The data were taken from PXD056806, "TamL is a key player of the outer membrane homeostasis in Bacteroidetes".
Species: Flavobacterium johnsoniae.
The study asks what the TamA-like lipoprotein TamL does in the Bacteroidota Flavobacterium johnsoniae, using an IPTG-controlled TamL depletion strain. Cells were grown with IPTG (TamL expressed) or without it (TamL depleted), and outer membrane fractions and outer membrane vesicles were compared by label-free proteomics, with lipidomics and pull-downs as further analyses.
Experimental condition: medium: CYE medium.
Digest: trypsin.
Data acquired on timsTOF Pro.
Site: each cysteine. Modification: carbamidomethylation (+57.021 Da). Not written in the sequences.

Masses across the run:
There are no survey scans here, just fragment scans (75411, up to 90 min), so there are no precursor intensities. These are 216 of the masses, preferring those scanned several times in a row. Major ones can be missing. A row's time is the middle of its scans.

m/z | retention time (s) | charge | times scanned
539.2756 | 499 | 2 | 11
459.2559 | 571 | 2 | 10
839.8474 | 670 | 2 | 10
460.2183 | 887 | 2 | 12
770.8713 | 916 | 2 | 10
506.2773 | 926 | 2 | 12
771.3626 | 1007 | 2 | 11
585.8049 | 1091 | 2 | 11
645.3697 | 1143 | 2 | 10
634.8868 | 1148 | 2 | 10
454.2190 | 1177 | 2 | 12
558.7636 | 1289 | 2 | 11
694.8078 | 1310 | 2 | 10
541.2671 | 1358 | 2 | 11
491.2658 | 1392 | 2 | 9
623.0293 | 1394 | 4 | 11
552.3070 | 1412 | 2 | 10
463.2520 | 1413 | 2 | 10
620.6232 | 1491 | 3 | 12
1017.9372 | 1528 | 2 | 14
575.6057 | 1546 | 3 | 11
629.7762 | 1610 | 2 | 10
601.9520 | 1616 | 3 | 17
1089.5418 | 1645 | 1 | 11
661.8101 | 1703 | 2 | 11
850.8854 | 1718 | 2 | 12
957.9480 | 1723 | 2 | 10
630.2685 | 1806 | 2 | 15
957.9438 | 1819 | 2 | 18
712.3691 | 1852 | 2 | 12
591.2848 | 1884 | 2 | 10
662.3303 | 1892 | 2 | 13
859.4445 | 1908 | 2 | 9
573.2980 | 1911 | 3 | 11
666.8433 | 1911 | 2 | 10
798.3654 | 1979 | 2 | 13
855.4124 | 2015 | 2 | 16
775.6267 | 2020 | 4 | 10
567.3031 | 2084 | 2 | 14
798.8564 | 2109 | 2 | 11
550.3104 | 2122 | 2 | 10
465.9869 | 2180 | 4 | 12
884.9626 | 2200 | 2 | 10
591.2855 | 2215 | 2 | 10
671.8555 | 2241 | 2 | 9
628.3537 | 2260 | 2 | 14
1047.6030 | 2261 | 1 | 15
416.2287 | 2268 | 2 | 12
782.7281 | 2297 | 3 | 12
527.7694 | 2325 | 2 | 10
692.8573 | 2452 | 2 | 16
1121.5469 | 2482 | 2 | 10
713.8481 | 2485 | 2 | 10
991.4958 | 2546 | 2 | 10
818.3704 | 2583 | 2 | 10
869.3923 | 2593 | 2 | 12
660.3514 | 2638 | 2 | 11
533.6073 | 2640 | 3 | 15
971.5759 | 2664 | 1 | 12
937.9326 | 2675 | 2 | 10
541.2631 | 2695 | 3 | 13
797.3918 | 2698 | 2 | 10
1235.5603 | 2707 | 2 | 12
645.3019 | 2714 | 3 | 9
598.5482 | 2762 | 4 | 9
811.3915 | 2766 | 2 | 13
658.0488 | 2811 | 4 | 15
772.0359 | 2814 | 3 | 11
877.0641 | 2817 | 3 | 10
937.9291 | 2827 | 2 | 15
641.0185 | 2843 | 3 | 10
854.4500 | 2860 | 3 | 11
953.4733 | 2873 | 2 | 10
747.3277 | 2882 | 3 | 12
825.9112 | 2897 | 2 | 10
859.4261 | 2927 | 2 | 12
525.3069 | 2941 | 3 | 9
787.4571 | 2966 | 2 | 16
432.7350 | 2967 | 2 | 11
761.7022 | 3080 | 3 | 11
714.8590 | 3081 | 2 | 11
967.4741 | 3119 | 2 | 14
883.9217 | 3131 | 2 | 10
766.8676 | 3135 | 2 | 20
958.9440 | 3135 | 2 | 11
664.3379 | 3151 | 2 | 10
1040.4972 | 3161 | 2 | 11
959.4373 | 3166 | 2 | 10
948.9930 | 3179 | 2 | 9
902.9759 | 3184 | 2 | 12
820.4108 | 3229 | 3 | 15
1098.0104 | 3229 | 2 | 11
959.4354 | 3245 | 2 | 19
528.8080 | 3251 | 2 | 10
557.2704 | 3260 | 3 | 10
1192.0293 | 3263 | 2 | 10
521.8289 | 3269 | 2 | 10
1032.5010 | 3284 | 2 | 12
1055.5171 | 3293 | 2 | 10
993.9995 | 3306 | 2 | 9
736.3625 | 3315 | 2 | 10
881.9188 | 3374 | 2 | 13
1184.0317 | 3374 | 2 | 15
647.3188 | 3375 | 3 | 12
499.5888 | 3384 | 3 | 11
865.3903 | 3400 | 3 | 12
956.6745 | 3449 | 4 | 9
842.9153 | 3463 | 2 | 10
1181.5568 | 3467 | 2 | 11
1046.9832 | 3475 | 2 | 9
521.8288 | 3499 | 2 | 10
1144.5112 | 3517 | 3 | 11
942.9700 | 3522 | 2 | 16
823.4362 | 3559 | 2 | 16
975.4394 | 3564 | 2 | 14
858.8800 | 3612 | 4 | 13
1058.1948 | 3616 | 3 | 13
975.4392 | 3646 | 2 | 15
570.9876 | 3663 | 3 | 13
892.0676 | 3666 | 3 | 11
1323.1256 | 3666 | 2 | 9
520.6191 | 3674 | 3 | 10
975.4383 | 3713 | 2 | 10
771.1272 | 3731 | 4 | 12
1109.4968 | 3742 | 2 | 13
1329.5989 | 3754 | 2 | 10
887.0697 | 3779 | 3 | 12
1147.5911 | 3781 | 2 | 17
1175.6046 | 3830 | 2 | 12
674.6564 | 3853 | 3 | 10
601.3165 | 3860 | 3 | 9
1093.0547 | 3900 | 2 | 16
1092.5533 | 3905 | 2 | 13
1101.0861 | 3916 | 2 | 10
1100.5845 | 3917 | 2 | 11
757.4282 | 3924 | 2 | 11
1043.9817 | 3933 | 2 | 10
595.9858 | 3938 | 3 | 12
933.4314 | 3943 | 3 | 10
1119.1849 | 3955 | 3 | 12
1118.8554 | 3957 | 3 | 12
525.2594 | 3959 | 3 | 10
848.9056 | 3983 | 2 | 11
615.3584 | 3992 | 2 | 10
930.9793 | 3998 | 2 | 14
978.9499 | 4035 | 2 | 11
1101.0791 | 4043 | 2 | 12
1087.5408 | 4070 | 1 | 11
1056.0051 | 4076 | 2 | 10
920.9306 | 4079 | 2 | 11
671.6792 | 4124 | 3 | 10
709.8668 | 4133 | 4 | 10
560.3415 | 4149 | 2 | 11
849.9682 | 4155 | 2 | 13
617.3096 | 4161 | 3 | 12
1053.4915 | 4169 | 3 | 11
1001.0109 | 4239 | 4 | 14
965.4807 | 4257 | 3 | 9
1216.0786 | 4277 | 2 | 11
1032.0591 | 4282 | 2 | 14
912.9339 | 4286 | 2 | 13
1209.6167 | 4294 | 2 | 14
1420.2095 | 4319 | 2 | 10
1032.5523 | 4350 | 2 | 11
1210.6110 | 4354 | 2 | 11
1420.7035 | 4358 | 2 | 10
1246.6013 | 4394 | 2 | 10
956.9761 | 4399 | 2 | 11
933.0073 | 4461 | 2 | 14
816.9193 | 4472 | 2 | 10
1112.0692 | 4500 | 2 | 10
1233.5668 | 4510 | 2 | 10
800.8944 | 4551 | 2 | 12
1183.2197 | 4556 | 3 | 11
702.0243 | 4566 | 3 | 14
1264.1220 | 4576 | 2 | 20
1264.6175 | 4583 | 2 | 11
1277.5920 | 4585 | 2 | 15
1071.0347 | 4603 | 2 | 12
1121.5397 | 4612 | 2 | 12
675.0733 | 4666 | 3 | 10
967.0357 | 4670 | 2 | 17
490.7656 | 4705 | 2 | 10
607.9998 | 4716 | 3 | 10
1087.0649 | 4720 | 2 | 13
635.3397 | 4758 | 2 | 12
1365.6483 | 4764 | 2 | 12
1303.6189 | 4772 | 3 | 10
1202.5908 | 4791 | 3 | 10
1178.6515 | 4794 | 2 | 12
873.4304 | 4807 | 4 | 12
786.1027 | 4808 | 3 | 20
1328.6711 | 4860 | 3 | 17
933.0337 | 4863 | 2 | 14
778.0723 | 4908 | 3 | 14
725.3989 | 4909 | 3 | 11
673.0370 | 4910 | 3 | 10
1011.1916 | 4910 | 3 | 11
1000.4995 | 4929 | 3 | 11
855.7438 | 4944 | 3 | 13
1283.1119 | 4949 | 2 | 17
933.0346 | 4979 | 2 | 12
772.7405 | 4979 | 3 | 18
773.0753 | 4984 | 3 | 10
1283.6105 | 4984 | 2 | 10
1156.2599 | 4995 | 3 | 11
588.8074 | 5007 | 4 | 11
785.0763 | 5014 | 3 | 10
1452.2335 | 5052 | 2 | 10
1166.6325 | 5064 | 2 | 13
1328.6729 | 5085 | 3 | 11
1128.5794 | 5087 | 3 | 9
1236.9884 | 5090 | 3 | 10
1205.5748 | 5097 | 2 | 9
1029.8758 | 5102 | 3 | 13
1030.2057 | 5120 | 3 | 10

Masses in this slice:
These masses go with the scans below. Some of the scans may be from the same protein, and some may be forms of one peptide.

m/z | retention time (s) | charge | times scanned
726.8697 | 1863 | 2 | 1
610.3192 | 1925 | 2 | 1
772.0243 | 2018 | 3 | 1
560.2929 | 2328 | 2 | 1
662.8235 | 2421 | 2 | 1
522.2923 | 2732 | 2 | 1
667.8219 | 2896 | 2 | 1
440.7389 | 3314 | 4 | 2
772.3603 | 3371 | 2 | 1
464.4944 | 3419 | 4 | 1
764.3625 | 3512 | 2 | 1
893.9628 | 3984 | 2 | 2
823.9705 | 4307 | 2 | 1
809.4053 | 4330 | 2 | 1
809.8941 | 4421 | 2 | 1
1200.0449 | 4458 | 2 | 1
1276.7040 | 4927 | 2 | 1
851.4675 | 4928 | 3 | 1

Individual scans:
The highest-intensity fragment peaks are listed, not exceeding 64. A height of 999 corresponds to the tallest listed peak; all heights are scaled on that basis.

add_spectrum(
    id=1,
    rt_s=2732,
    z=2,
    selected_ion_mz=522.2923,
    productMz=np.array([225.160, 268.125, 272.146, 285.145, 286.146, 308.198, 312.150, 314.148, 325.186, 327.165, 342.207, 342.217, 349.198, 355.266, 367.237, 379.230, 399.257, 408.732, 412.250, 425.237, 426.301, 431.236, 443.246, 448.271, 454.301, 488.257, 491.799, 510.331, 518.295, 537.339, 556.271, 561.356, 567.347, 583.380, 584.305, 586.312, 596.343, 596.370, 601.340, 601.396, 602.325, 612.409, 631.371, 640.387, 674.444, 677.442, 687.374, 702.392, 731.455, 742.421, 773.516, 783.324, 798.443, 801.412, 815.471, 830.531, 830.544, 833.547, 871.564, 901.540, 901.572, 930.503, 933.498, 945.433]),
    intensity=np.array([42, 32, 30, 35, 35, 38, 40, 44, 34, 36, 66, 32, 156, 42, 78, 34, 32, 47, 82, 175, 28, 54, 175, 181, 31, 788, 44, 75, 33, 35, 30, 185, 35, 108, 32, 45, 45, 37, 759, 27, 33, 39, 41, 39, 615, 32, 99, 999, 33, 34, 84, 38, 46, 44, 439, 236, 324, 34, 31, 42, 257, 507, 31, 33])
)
Interpreted peaks: y2-NH3 = 286.146; int GQQ = 314.148; b3 = 342.207; b4-H2O = 425.237; y3 = 431.236; b4 = 443.246; y4 = 488.257; y5-NH3 = 584.305; y5 = 601.340; y6 = 702.392; y7-NH3 = 798.443; y7 = 815.471; y8 = 930.503
Ranking: {"IDLTLGQQR": "99%"}

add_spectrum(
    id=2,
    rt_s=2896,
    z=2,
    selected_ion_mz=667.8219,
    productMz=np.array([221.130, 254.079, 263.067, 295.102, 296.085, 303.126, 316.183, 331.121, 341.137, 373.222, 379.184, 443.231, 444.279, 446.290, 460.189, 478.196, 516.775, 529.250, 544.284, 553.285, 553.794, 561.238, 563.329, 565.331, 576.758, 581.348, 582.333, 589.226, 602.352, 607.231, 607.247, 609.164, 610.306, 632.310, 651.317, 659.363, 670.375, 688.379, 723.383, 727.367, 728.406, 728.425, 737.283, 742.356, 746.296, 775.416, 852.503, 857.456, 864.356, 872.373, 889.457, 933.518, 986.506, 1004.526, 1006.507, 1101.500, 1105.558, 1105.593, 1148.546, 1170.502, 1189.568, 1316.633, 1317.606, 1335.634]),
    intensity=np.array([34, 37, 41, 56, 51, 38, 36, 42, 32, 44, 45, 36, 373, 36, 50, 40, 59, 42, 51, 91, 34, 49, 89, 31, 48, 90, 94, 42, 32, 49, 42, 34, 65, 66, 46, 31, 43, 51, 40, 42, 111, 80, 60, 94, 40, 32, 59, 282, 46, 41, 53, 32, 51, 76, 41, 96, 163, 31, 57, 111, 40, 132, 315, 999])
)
Interpreted peaks: a3 = 303.126; b3 = 331.121; y4 = 444.279; b4-H2O = 460.189; b4 = 478.196; y9-H2O^2 = 544.284; y9^2 = 553.285; y5-H2O = 563.329; y5 = 581.348; b5-H2O = 589.226; b5 = 607.231; y10^2 = 610.306; y6 = 728.406; b6-NH3 = 737.283; y7 = 857.456; y8-H2O = 986.506; y8 = 1004.526; b9 = 1101.500; y9 = 1105.558; b10-H2O = 1170.502
Ranking: {"DNTFEFHPISK": "99%"}

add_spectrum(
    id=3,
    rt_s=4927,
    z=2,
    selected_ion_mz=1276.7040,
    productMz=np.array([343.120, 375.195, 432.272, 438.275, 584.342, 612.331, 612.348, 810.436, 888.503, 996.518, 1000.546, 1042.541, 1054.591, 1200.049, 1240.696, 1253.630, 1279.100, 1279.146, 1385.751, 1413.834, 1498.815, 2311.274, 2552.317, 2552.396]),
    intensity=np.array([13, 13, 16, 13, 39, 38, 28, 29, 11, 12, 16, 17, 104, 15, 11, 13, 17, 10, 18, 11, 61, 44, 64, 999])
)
Interpreted peaks: y12^2 = 584.342; b6 = 612.331; b8 = 810.436; y11 = 1054.591; b13 = 1385.751; b14 = 1498.815; p = 2552.396
Ranking: {"IEQGLAPTSVFELLPAPTGSIGNIK": "60%"}

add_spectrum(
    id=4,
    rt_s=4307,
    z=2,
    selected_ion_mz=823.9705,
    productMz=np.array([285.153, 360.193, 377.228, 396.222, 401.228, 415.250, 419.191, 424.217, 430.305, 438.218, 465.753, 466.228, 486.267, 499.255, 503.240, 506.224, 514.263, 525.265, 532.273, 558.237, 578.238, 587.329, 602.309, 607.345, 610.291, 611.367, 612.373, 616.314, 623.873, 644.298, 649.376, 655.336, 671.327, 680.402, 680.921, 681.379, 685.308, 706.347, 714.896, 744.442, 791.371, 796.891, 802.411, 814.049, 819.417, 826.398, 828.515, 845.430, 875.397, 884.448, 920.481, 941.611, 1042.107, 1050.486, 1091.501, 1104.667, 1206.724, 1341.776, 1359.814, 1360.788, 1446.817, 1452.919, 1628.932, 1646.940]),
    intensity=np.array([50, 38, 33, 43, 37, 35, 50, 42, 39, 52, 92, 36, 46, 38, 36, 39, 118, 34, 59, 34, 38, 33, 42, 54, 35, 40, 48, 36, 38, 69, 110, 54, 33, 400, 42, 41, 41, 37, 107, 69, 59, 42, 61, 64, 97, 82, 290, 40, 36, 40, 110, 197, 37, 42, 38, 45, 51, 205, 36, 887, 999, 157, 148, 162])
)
Interpreted peaks: b5-H2O = 424.217; y4 = 430.305; b6-H2O = 525.265; y13^2 = 680.402; b7 = 706.347; y14-H2O^2 = 714.896; b8 = 819.417; y8 = 828.515; b9 = 920.481; y9 = 941.611; y10 = 1104.667; y13-H2O = 1341.776; y13 = 1359.814; y14 = 1446.817; p = 1646.940
Ranking: {"SISPGTYITPTVLVAK": "90%"}

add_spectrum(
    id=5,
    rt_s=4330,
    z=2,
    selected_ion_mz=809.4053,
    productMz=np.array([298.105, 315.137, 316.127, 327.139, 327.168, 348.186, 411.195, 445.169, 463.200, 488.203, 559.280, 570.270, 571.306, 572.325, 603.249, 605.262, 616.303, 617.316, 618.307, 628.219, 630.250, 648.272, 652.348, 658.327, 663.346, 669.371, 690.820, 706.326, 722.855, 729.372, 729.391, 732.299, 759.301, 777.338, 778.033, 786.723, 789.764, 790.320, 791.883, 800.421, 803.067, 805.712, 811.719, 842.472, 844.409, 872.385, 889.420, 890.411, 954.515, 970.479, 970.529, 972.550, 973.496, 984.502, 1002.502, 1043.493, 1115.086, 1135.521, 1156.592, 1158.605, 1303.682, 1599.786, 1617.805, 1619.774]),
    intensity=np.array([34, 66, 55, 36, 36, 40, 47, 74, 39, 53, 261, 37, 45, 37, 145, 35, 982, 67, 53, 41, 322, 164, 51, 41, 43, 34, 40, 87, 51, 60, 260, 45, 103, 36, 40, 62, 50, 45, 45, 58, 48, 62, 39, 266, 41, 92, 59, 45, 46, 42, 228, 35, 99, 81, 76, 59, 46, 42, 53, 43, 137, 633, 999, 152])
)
Interpreted peaks: b3-NH3 = 298.105; int NGSG = 316.127; y4 = 348.186; b4-NH3 = 445.169; int EFW = 463.200; y6 = 559.280; y7 = 616.303; b5 = 648.272; y12^2 = 652.348; y8 = 729.391; b6-NH3 = 759.301; y9 = 842.472; b7-NH3 = 872.385; b7 = 889.420; y10 = 970.529; b8-H2O = 984.502; b8 = 1002.502; b10 = 1156.592; y12 = 1303.682; p = 1617.805
Ranking: {"QGEFWQLIGPNGSGK": "99%"}

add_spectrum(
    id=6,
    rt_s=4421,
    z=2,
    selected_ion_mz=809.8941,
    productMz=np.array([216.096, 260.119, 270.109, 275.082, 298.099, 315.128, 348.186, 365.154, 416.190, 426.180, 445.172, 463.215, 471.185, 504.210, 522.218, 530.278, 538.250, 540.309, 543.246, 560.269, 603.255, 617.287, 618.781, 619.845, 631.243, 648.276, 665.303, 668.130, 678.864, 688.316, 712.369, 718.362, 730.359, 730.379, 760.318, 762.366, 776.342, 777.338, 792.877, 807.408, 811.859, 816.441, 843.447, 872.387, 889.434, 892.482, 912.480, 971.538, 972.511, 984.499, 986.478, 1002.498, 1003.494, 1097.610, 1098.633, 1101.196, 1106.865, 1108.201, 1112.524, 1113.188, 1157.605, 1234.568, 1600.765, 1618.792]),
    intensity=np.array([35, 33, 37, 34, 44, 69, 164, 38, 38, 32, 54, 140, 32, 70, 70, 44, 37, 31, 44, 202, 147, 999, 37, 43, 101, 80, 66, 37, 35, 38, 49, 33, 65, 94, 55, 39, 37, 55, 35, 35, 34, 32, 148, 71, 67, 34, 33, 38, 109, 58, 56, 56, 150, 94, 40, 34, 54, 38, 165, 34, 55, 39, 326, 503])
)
Relative to scan 5, the neutral mass is about 0.98 Da heavier. Recurring here: scan 5's b5, b7, b8 and y4. Shifted by that mass: that scan's y6 to 560.269, y7 to 617.287, y8 to 730.379, y9 to 843.447.
Interpreted peaks: int GPN(deam) = 270.109; b3-NH3 = 298.099; b3 = 315.128; y4 = 348.186; b4-NH3 = 445.172; y5 = 463.215; y6-NH3 = 543.246; y6 = 560.269; y7 = 617.287; b5-NH3 = 631.243; b5 = 648.276; y8-H2O = 712.369; y8 = 730.379; b6 = 776.342; y9 = 843.447; b7-NH3 = 872.387; b7 = 889.434; b8-H2O = 984.499; b8 = 1002.498; y11 = 1157.605; p = 1618.792
Ranking: {"QGEFWQLIGPN(deam)GSGK": "98%"}

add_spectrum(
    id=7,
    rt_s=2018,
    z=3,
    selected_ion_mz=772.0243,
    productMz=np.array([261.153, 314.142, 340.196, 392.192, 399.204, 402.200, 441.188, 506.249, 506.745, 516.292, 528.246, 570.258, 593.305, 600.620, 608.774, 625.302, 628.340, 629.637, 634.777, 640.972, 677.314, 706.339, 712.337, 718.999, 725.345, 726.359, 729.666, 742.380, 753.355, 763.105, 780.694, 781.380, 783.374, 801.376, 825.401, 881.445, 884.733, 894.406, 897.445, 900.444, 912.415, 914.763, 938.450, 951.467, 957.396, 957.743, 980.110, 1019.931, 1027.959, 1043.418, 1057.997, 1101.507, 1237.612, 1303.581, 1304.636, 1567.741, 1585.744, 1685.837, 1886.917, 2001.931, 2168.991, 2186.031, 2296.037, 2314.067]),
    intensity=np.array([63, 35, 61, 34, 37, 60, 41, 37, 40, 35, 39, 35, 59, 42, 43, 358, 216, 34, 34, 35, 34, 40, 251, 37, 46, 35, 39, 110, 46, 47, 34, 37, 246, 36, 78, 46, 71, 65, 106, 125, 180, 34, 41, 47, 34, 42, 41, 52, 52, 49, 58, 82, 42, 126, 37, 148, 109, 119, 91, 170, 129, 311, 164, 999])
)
Interpreted peaks: y7^2 = 392.192; y3 = 399.204; y9^2 = 506.249; y4 = 528.246; b9^2 = 608.774; y5 = 625.302; y6 = 712.337; y7 = 783.374; y8-H2O = 894.406; y8 = 912.415; b7 = 938.450; b8 = 1101.507; b10 = 1303.581; p = 2314.067
Ranking: {"FIEKEYQYDSVEASPESHR": "99%"}

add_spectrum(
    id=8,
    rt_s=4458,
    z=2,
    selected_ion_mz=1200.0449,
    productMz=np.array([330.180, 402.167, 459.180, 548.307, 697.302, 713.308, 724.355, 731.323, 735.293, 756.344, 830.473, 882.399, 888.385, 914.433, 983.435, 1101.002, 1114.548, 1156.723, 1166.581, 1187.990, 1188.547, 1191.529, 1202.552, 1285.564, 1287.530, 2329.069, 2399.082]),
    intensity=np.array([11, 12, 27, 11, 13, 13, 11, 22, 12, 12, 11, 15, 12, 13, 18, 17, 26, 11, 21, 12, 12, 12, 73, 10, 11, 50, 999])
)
Interpreted peaks: b7-H2O = 713.308; b7 = 731.323; b11 = 1114.548; p-NH3^2 = 1191.529; y10 = 1285.564; p = 2399.082
Ranking: {"SIGTNEEGVQVSEMDFEWSVR": "60%"}

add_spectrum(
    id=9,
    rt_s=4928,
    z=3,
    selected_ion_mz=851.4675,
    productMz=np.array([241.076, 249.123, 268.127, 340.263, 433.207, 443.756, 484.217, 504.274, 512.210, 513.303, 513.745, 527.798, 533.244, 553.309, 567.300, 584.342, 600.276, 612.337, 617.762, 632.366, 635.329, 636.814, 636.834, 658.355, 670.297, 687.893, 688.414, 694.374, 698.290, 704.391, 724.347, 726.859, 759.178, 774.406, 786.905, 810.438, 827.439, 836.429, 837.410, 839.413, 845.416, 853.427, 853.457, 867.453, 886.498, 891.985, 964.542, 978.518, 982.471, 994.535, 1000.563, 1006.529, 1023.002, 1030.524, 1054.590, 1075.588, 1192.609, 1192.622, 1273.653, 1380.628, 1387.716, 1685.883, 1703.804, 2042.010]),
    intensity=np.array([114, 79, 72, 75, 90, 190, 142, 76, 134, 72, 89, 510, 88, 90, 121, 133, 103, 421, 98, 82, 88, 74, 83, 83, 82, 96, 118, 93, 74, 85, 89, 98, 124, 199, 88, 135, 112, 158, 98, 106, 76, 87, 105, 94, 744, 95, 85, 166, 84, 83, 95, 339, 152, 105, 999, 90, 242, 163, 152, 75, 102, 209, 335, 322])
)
Interpreted peaks: y9^2 = 443.756; y11^2 = 527.798; y12^2 = 584.342; b6 = 612.337; y13-NH3^2 = 632.366; b8 = 810.438; y9 = 886.498; b10-H2O = 978.518; y11 = 1054.590
Ranking: {"IEQGLAPTSVFELLPAPTGSIGNIK": "60%"}

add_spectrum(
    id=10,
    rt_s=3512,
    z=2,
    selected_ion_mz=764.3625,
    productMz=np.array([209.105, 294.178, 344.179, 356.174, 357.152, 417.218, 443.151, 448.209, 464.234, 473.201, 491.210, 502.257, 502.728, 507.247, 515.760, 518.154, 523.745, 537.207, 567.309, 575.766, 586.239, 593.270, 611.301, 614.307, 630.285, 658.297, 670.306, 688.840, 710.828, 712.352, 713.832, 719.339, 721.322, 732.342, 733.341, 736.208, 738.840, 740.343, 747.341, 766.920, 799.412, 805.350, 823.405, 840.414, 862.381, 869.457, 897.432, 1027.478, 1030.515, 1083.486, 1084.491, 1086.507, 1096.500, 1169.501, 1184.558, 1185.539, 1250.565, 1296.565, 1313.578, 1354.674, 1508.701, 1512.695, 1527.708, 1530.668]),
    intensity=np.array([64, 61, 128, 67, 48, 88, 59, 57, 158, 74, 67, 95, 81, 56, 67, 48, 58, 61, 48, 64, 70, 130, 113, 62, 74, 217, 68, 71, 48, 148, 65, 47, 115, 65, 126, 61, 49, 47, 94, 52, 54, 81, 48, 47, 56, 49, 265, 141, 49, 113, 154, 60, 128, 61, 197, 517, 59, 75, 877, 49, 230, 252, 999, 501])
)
Interpreted peaks: b3 = 344.179; y3 = 464.234; b5 = 502.257; y4 = 611.301; b7-H2O = 670.306; y5 = 712.352; y12^2 = 713.832; y6 = 840.414; y7 = 897.432; y9 = 1083.486; y10 = 1184.558; b11 = 1250.565; y11-NH3 = 1296.565; y11 = 1313.578; p = 1527.708
Ranking: {"TIETGEGQTFWMK": "99%"}

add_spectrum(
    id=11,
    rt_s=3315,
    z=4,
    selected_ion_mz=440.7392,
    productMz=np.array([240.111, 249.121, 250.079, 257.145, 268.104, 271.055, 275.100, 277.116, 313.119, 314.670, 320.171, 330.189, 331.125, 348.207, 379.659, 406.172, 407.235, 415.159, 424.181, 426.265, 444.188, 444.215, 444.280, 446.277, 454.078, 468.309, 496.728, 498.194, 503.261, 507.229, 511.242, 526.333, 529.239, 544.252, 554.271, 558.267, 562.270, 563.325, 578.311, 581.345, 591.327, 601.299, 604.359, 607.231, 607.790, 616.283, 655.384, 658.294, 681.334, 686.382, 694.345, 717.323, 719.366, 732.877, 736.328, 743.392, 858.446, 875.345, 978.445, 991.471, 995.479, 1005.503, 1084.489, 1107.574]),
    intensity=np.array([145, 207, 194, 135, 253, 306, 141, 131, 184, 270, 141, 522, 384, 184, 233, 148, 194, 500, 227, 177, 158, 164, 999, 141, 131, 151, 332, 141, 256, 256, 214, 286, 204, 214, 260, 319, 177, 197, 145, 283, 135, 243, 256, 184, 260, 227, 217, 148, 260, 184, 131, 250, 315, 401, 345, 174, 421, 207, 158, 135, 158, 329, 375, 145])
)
Interpreted peaks: y4-H2O = 426.265; y4 = 444.280; y5-H2O = 563.325; y5 = 581.345; y10-H2O^2 = 601.299; b6 = 655.384
Ranking: {"ALIKDNTFEFHPISK": "60%"}

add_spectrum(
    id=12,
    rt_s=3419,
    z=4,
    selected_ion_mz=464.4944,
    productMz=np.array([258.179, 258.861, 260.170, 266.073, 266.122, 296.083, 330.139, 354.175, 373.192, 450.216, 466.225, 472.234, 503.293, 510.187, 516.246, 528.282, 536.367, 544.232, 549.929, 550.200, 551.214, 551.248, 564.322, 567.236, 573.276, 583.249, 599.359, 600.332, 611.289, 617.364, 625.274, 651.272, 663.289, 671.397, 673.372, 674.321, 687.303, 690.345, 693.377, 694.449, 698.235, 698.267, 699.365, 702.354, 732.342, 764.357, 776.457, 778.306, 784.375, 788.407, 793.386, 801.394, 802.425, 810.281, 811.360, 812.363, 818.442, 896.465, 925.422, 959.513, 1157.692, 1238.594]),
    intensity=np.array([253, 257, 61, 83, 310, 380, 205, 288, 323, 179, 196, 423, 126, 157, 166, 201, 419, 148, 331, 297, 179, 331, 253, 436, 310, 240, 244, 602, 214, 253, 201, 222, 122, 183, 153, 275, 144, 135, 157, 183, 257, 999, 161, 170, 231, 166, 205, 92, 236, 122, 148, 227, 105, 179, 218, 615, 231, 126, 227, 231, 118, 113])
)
Interpreted peaks: y2-NH3 = 258.179; int SNQ = 330.139; int WDIL = 528.282; int QHWD = 567.236; b4 = 583.249; y5-H2O = 599.359; y5-NH3 = 600.332; b10-NH3^2 = 611.289; y5 = 617.364; b5 = 698.267; b6 = 811.360; y7 = 818.442; y10 = 1157.692; b10 = 1238.594
Ranking: {"MQHWDILLSNQVDKK": "90%"}

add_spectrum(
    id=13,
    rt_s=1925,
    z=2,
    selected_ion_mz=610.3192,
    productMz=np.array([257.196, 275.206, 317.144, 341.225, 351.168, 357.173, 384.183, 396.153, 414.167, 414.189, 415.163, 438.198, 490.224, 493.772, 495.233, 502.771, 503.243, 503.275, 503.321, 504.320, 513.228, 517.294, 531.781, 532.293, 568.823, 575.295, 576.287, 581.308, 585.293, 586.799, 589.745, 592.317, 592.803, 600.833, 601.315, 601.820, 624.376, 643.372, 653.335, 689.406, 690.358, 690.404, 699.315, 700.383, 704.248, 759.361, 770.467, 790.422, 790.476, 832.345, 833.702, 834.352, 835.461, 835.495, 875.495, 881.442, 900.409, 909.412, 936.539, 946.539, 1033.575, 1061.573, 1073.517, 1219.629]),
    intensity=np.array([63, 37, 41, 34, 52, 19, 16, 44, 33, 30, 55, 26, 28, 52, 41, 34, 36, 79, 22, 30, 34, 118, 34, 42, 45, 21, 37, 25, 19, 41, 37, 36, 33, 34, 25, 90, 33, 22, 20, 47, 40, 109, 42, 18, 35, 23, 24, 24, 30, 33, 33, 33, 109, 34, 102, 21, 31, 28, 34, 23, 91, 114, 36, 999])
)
Interpreted peaks: y2-H2O = 257.196; y2 = 275.206; b5-H2O = 414.167; y8-H2O^2 = 493.772; y8^2 = 502.771; y4 = 503.321; b6-H2O = 513.228; p-H2O^2 = 601.315; y5 = 689.406; b7-H2O = 699.315; y6-H2O = 770.467; b8 = 832.345; y7 = 875.495; y9 = 1061.573; b10 = 1073.517; p = 1219.629
Ranking: {"GTGESVWDIKK": "99%"}

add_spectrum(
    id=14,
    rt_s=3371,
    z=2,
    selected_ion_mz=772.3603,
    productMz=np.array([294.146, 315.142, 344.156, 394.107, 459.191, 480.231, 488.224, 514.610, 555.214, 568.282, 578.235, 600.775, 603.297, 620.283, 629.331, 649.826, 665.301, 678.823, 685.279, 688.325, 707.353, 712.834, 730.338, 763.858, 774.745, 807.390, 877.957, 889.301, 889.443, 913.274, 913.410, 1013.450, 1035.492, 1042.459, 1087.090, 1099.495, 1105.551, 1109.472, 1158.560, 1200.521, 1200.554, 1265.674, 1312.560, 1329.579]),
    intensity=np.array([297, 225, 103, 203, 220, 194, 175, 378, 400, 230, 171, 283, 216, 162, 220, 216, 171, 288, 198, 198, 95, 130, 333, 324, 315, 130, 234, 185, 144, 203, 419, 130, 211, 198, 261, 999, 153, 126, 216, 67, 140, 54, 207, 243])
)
Against scan 10, this peptide measures about 16.00 Da heavier. Shifted by that mass: that scan's y3 to 480.231, y7 to 913.410, y9 to 1099.495, y11 to 1329.579.
Interpreted peaks: y2 = 294.146; y3 = 480.231; y10^2 = 600.775; y11^2 = 665.301; b7 = 688.325; y12-H2O^2 = 712.834; p-NH3^2 = 763.858; y7 = 913.410; y9-CH4SO = 1035.492; y8 = 1042.459; y9 = 1099.495; y10 = 1200.521; y11-NH3 = 1312.560; y11 = 1329.579
Ranking: {"TIETGEGQTFWM(ox)K": "99%"}

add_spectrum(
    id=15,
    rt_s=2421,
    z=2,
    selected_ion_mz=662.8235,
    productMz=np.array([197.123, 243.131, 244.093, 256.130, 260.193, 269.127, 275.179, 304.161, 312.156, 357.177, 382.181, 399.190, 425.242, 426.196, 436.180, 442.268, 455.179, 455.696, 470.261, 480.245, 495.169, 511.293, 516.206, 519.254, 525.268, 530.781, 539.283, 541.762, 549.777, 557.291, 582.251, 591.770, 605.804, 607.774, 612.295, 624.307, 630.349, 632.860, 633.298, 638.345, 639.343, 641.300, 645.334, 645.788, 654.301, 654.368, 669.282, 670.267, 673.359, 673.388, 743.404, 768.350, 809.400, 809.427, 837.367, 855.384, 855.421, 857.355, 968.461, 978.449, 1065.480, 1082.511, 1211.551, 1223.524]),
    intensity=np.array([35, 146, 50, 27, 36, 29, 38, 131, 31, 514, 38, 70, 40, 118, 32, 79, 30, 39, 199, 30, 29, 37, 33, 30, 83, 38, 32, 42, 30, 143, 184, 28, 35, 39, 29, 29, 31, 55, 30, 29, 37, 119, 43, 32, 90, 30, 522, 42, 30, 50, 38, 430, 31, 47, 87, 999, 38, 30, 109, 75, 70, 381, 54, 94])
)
Interpreted peaks: b2 = 243.131; int EN = 244.093; y2 = 304.161; b3 = 357.177; a4 = 442.268; b4 = 470.261; int SYDE = 495.169; b5-H2O = 539.283; y9^2 = 541.762; b5 = 557.291; y4 = 582.251; b6-H2O = 638.345; y5 = 669.282; y6 = 768.350; y7-H2O = 837.367; y7 = 855.384; y8 = 968.461; y9-NH3 = 1065.480; y9 = 1082.511; y10 = 1211.551
Ranking: {"LENISVSYDER": "99%"}

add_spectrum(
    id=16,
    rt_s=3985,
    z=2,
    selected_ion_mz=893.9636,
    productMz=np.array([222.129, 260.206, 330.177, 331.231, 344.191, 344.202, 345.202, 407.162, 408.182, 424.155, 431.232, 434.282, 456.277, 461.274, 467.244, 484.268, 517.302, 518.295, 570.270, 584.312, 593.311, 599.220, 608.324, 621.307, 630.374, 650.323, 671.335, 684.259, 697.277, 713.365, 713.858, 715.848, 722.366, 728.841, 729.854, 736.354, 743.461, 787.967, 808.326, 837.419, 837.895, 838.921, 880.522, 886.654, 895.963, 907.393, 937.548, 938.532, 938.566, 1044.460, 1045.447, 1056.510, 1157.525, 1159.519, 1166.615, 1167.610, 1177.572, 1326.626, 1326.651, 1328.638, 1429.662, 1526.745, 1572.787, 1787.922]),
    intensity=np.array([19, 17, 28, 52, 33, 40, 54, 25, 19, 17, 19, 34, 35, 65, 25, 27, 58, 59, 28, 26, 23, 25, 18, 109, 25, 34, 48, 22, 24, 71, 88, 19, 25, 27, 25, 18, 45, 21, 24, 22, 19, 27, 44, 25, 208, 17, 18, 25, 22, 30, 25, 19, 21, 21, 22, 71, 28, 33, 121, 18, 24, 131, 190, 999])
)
Interpreted peaks: y3 = 331.231; b3-H2O = 344.202; int NDGH = 424.155; b4 = 461.274; y5 = 517.302; b10-H2O^2 = 570.270; a5 = 593.311; b5 = 621.307; y6 = 630.374; b12^2 = 671.335; y13^2 = 713.365; b13^2 = 728.841; y7 = 743.461; y15^2 = 837.419; y8 = 880.522; b8 = 907.393; y9 = 937.548; b9 = 1044.460; b10 = 1157.525; y11 = 1166.615; y12 = 1326.651; y14 = 1572.787
Ranking: {"ITFVCNDGHLIADAIK": "99%"}

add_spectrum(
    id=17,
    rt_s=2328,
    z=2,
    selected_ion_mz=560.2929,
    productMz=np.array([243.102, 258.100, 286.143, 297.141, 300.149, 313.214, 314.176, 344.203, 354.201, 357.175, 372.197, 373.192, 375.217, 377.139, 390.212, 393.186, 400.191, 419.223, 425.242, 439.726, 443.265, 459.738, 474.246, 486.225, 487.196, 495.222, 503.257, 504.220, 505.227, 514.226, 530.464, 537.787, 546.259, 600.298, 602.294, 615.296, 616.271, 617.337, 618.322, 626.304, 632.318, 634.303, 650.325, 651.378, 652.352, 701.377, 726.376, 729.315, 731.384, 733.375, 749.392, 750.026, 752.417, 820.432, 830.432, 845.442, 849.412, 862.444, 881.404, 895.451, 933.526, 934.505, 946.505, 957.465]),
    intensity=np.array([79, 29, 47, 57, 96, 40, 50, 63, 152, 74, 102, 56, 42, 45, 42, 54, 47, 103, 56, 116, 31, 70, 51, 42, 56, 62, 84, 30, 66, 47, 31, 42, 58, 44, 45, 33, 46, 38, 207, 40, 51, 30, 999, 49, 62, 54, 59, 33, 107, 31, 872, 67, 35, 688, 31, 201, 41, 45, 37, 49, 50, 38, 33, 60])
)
Interpreted peaks: y4-NH3 = 486.225; y4 = 503.257; int FNNQ = 504.220; b6 = 617.337; y5 = 650.325; b7 = 731.384; y6 = 749.392; y7 = 820.432; y8 = 933.526
Ranking: {"GELAVFNNQK": "99%"}

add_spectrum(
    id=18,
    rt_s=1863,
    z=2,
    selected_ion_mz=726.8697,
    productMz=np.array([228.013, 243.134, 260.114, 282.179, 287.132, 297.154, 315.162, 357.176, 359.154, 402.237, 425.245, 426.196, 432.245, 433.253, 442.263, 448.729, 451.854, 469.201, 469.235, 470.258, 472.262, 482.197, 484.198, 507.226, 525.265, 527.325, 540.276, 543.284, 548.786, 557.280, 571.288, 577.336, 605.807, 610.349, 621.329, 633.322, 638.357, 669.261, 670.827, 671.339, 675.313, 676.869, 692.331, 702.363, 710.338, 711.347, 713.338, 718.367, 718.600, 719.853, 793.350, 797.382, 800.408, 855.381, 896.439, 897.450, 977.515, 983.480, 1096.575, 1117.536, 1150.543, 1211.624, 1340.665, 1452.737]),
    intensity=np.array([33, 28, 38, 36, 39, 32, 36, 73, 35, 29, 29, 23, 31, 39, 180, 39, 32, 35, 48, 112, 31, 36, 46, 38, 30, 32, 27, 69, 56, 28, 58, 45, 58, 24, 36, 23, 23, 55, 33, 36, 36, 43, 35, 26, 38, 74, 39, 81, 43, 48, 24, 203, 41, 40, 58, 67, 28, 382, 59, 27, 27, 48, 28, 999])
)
Relative to scan 15, the neutral mass is about 128.09 Da heavier. The peaks in common include scan 15's b2, b3 and b4. Moved by the same mass: that scan's y4 to 710.338 (y5 here), y5 to 797.382 (y6 here), y6 to 896.439 (y7 here), y7 to 983.480 (y8 here), y8 to 1096.575 (y9 here).
Interpreted peaks: b2 = 243.134; b3 = 357.176; a4 = 442.263; y7^2 = 448.729; b4 = 470.258; b5-NH3 = 540.276; y9^2 = 548.786; y10^2 = 605.807; b6-H2O = 638.357; y5-H2O = 692.331; y5 = 710.338; p-NH3^2 = 718.367; y6 = 797.382; y7 = 896.439; y8 = 983.480; y9 = 1096.575; b10 = 1150.543; p = 1452.737
Ranking: {"LENISVSYDERK": "99%"}

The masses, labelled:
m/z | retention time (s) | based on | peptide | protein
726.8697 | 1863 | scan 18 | LENISVSYDERK | ABC transporter related (A5FGL8)
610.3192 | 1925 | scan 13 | GTGESVWDIKK | ABC transporter related (A5FGL8)
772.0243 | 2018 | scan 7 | FIEKEYQYDSVEASPESHR | ABC transporter related (A5FGL8)
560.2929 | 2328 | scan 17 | GELAVFNNQK | ABC transporter related (A5FGL8)
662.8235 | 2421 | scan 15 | LENISVSYDER | ABC transporter related (A5FGL8)
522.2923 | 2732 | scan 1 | IDLTLGQQR | ABC transporter related (A5FGL8)
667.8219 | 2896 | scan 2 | DNTFEFHPISK | ABC transporter related (A5FGL8)
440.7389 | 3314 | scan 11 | ALIKDNTFEFHPISK (uncertain) | ABC transporter related (A5FGL8), if the peptide is right
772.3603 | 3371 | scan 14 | TIETGEGQTFWM(ox)K | Thioesterase (A0A1M5KQW3)
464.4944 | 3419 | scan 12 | MQHWDILLSNQVDKK | ABC transporter related (A5FGL8)
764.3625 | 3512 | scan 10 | TIETGEGQTFWMK | Thioesterase (A0A1M5KQW3)
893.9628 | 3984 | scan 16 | ITFVCNDGHLIADAIK | Thioesterase (A0A1M5KQW3)
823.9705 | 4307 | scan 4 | SISPGTYITPTVLVAK | Membrane fusion protein, multidrug efflux system (A0A1M6TX64)
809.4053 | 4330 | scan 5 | QGEFWQLIGPNGSGK | ABC transporter related (A5FGL8)
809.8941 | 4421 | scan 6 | QGEFWQLIGPN(deam)GSGK | ABC transporter related (A5FGL8)
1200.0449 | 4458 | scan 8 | SIGTNEEGVQVSEMDFEWSVR (uncertain) | Thioesterase (A0A1M5KQW3), if the peptide is right
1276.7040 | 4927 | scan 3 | IEQGLAPTSVFELLPAPTGSIGNIK (uncertain) | ABC transporter related (A5FGL8), if the peptide is right
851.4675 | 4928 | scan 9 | IEQGLAPTSVFELLPAPTGSIGNIK (uncertain) | ABC transporter related (A5FGL8), if the peptide is right

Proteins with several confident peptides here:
- Scans 1, 2, 5, 6, 7, 12, 13, 15, 17 and 18: 9 peptides of ABC transporter related (Fjoh_2622, A5FGL8). These scans cover residues 1-15, 28-37, 49-67, 145-155, 185-196, 207-221, 248-258 and 321-329 of its 413 residues. Scans 3, 9 and 11 may belong here too.
- Scans 10, 14 and 16: 2 peptides of Thioesterase (SAMN05444388_103175, A0A1M5KQW3). These scans cover residues 98-113 and 115-127 of its 150 residues. Scan 8 may belong here too.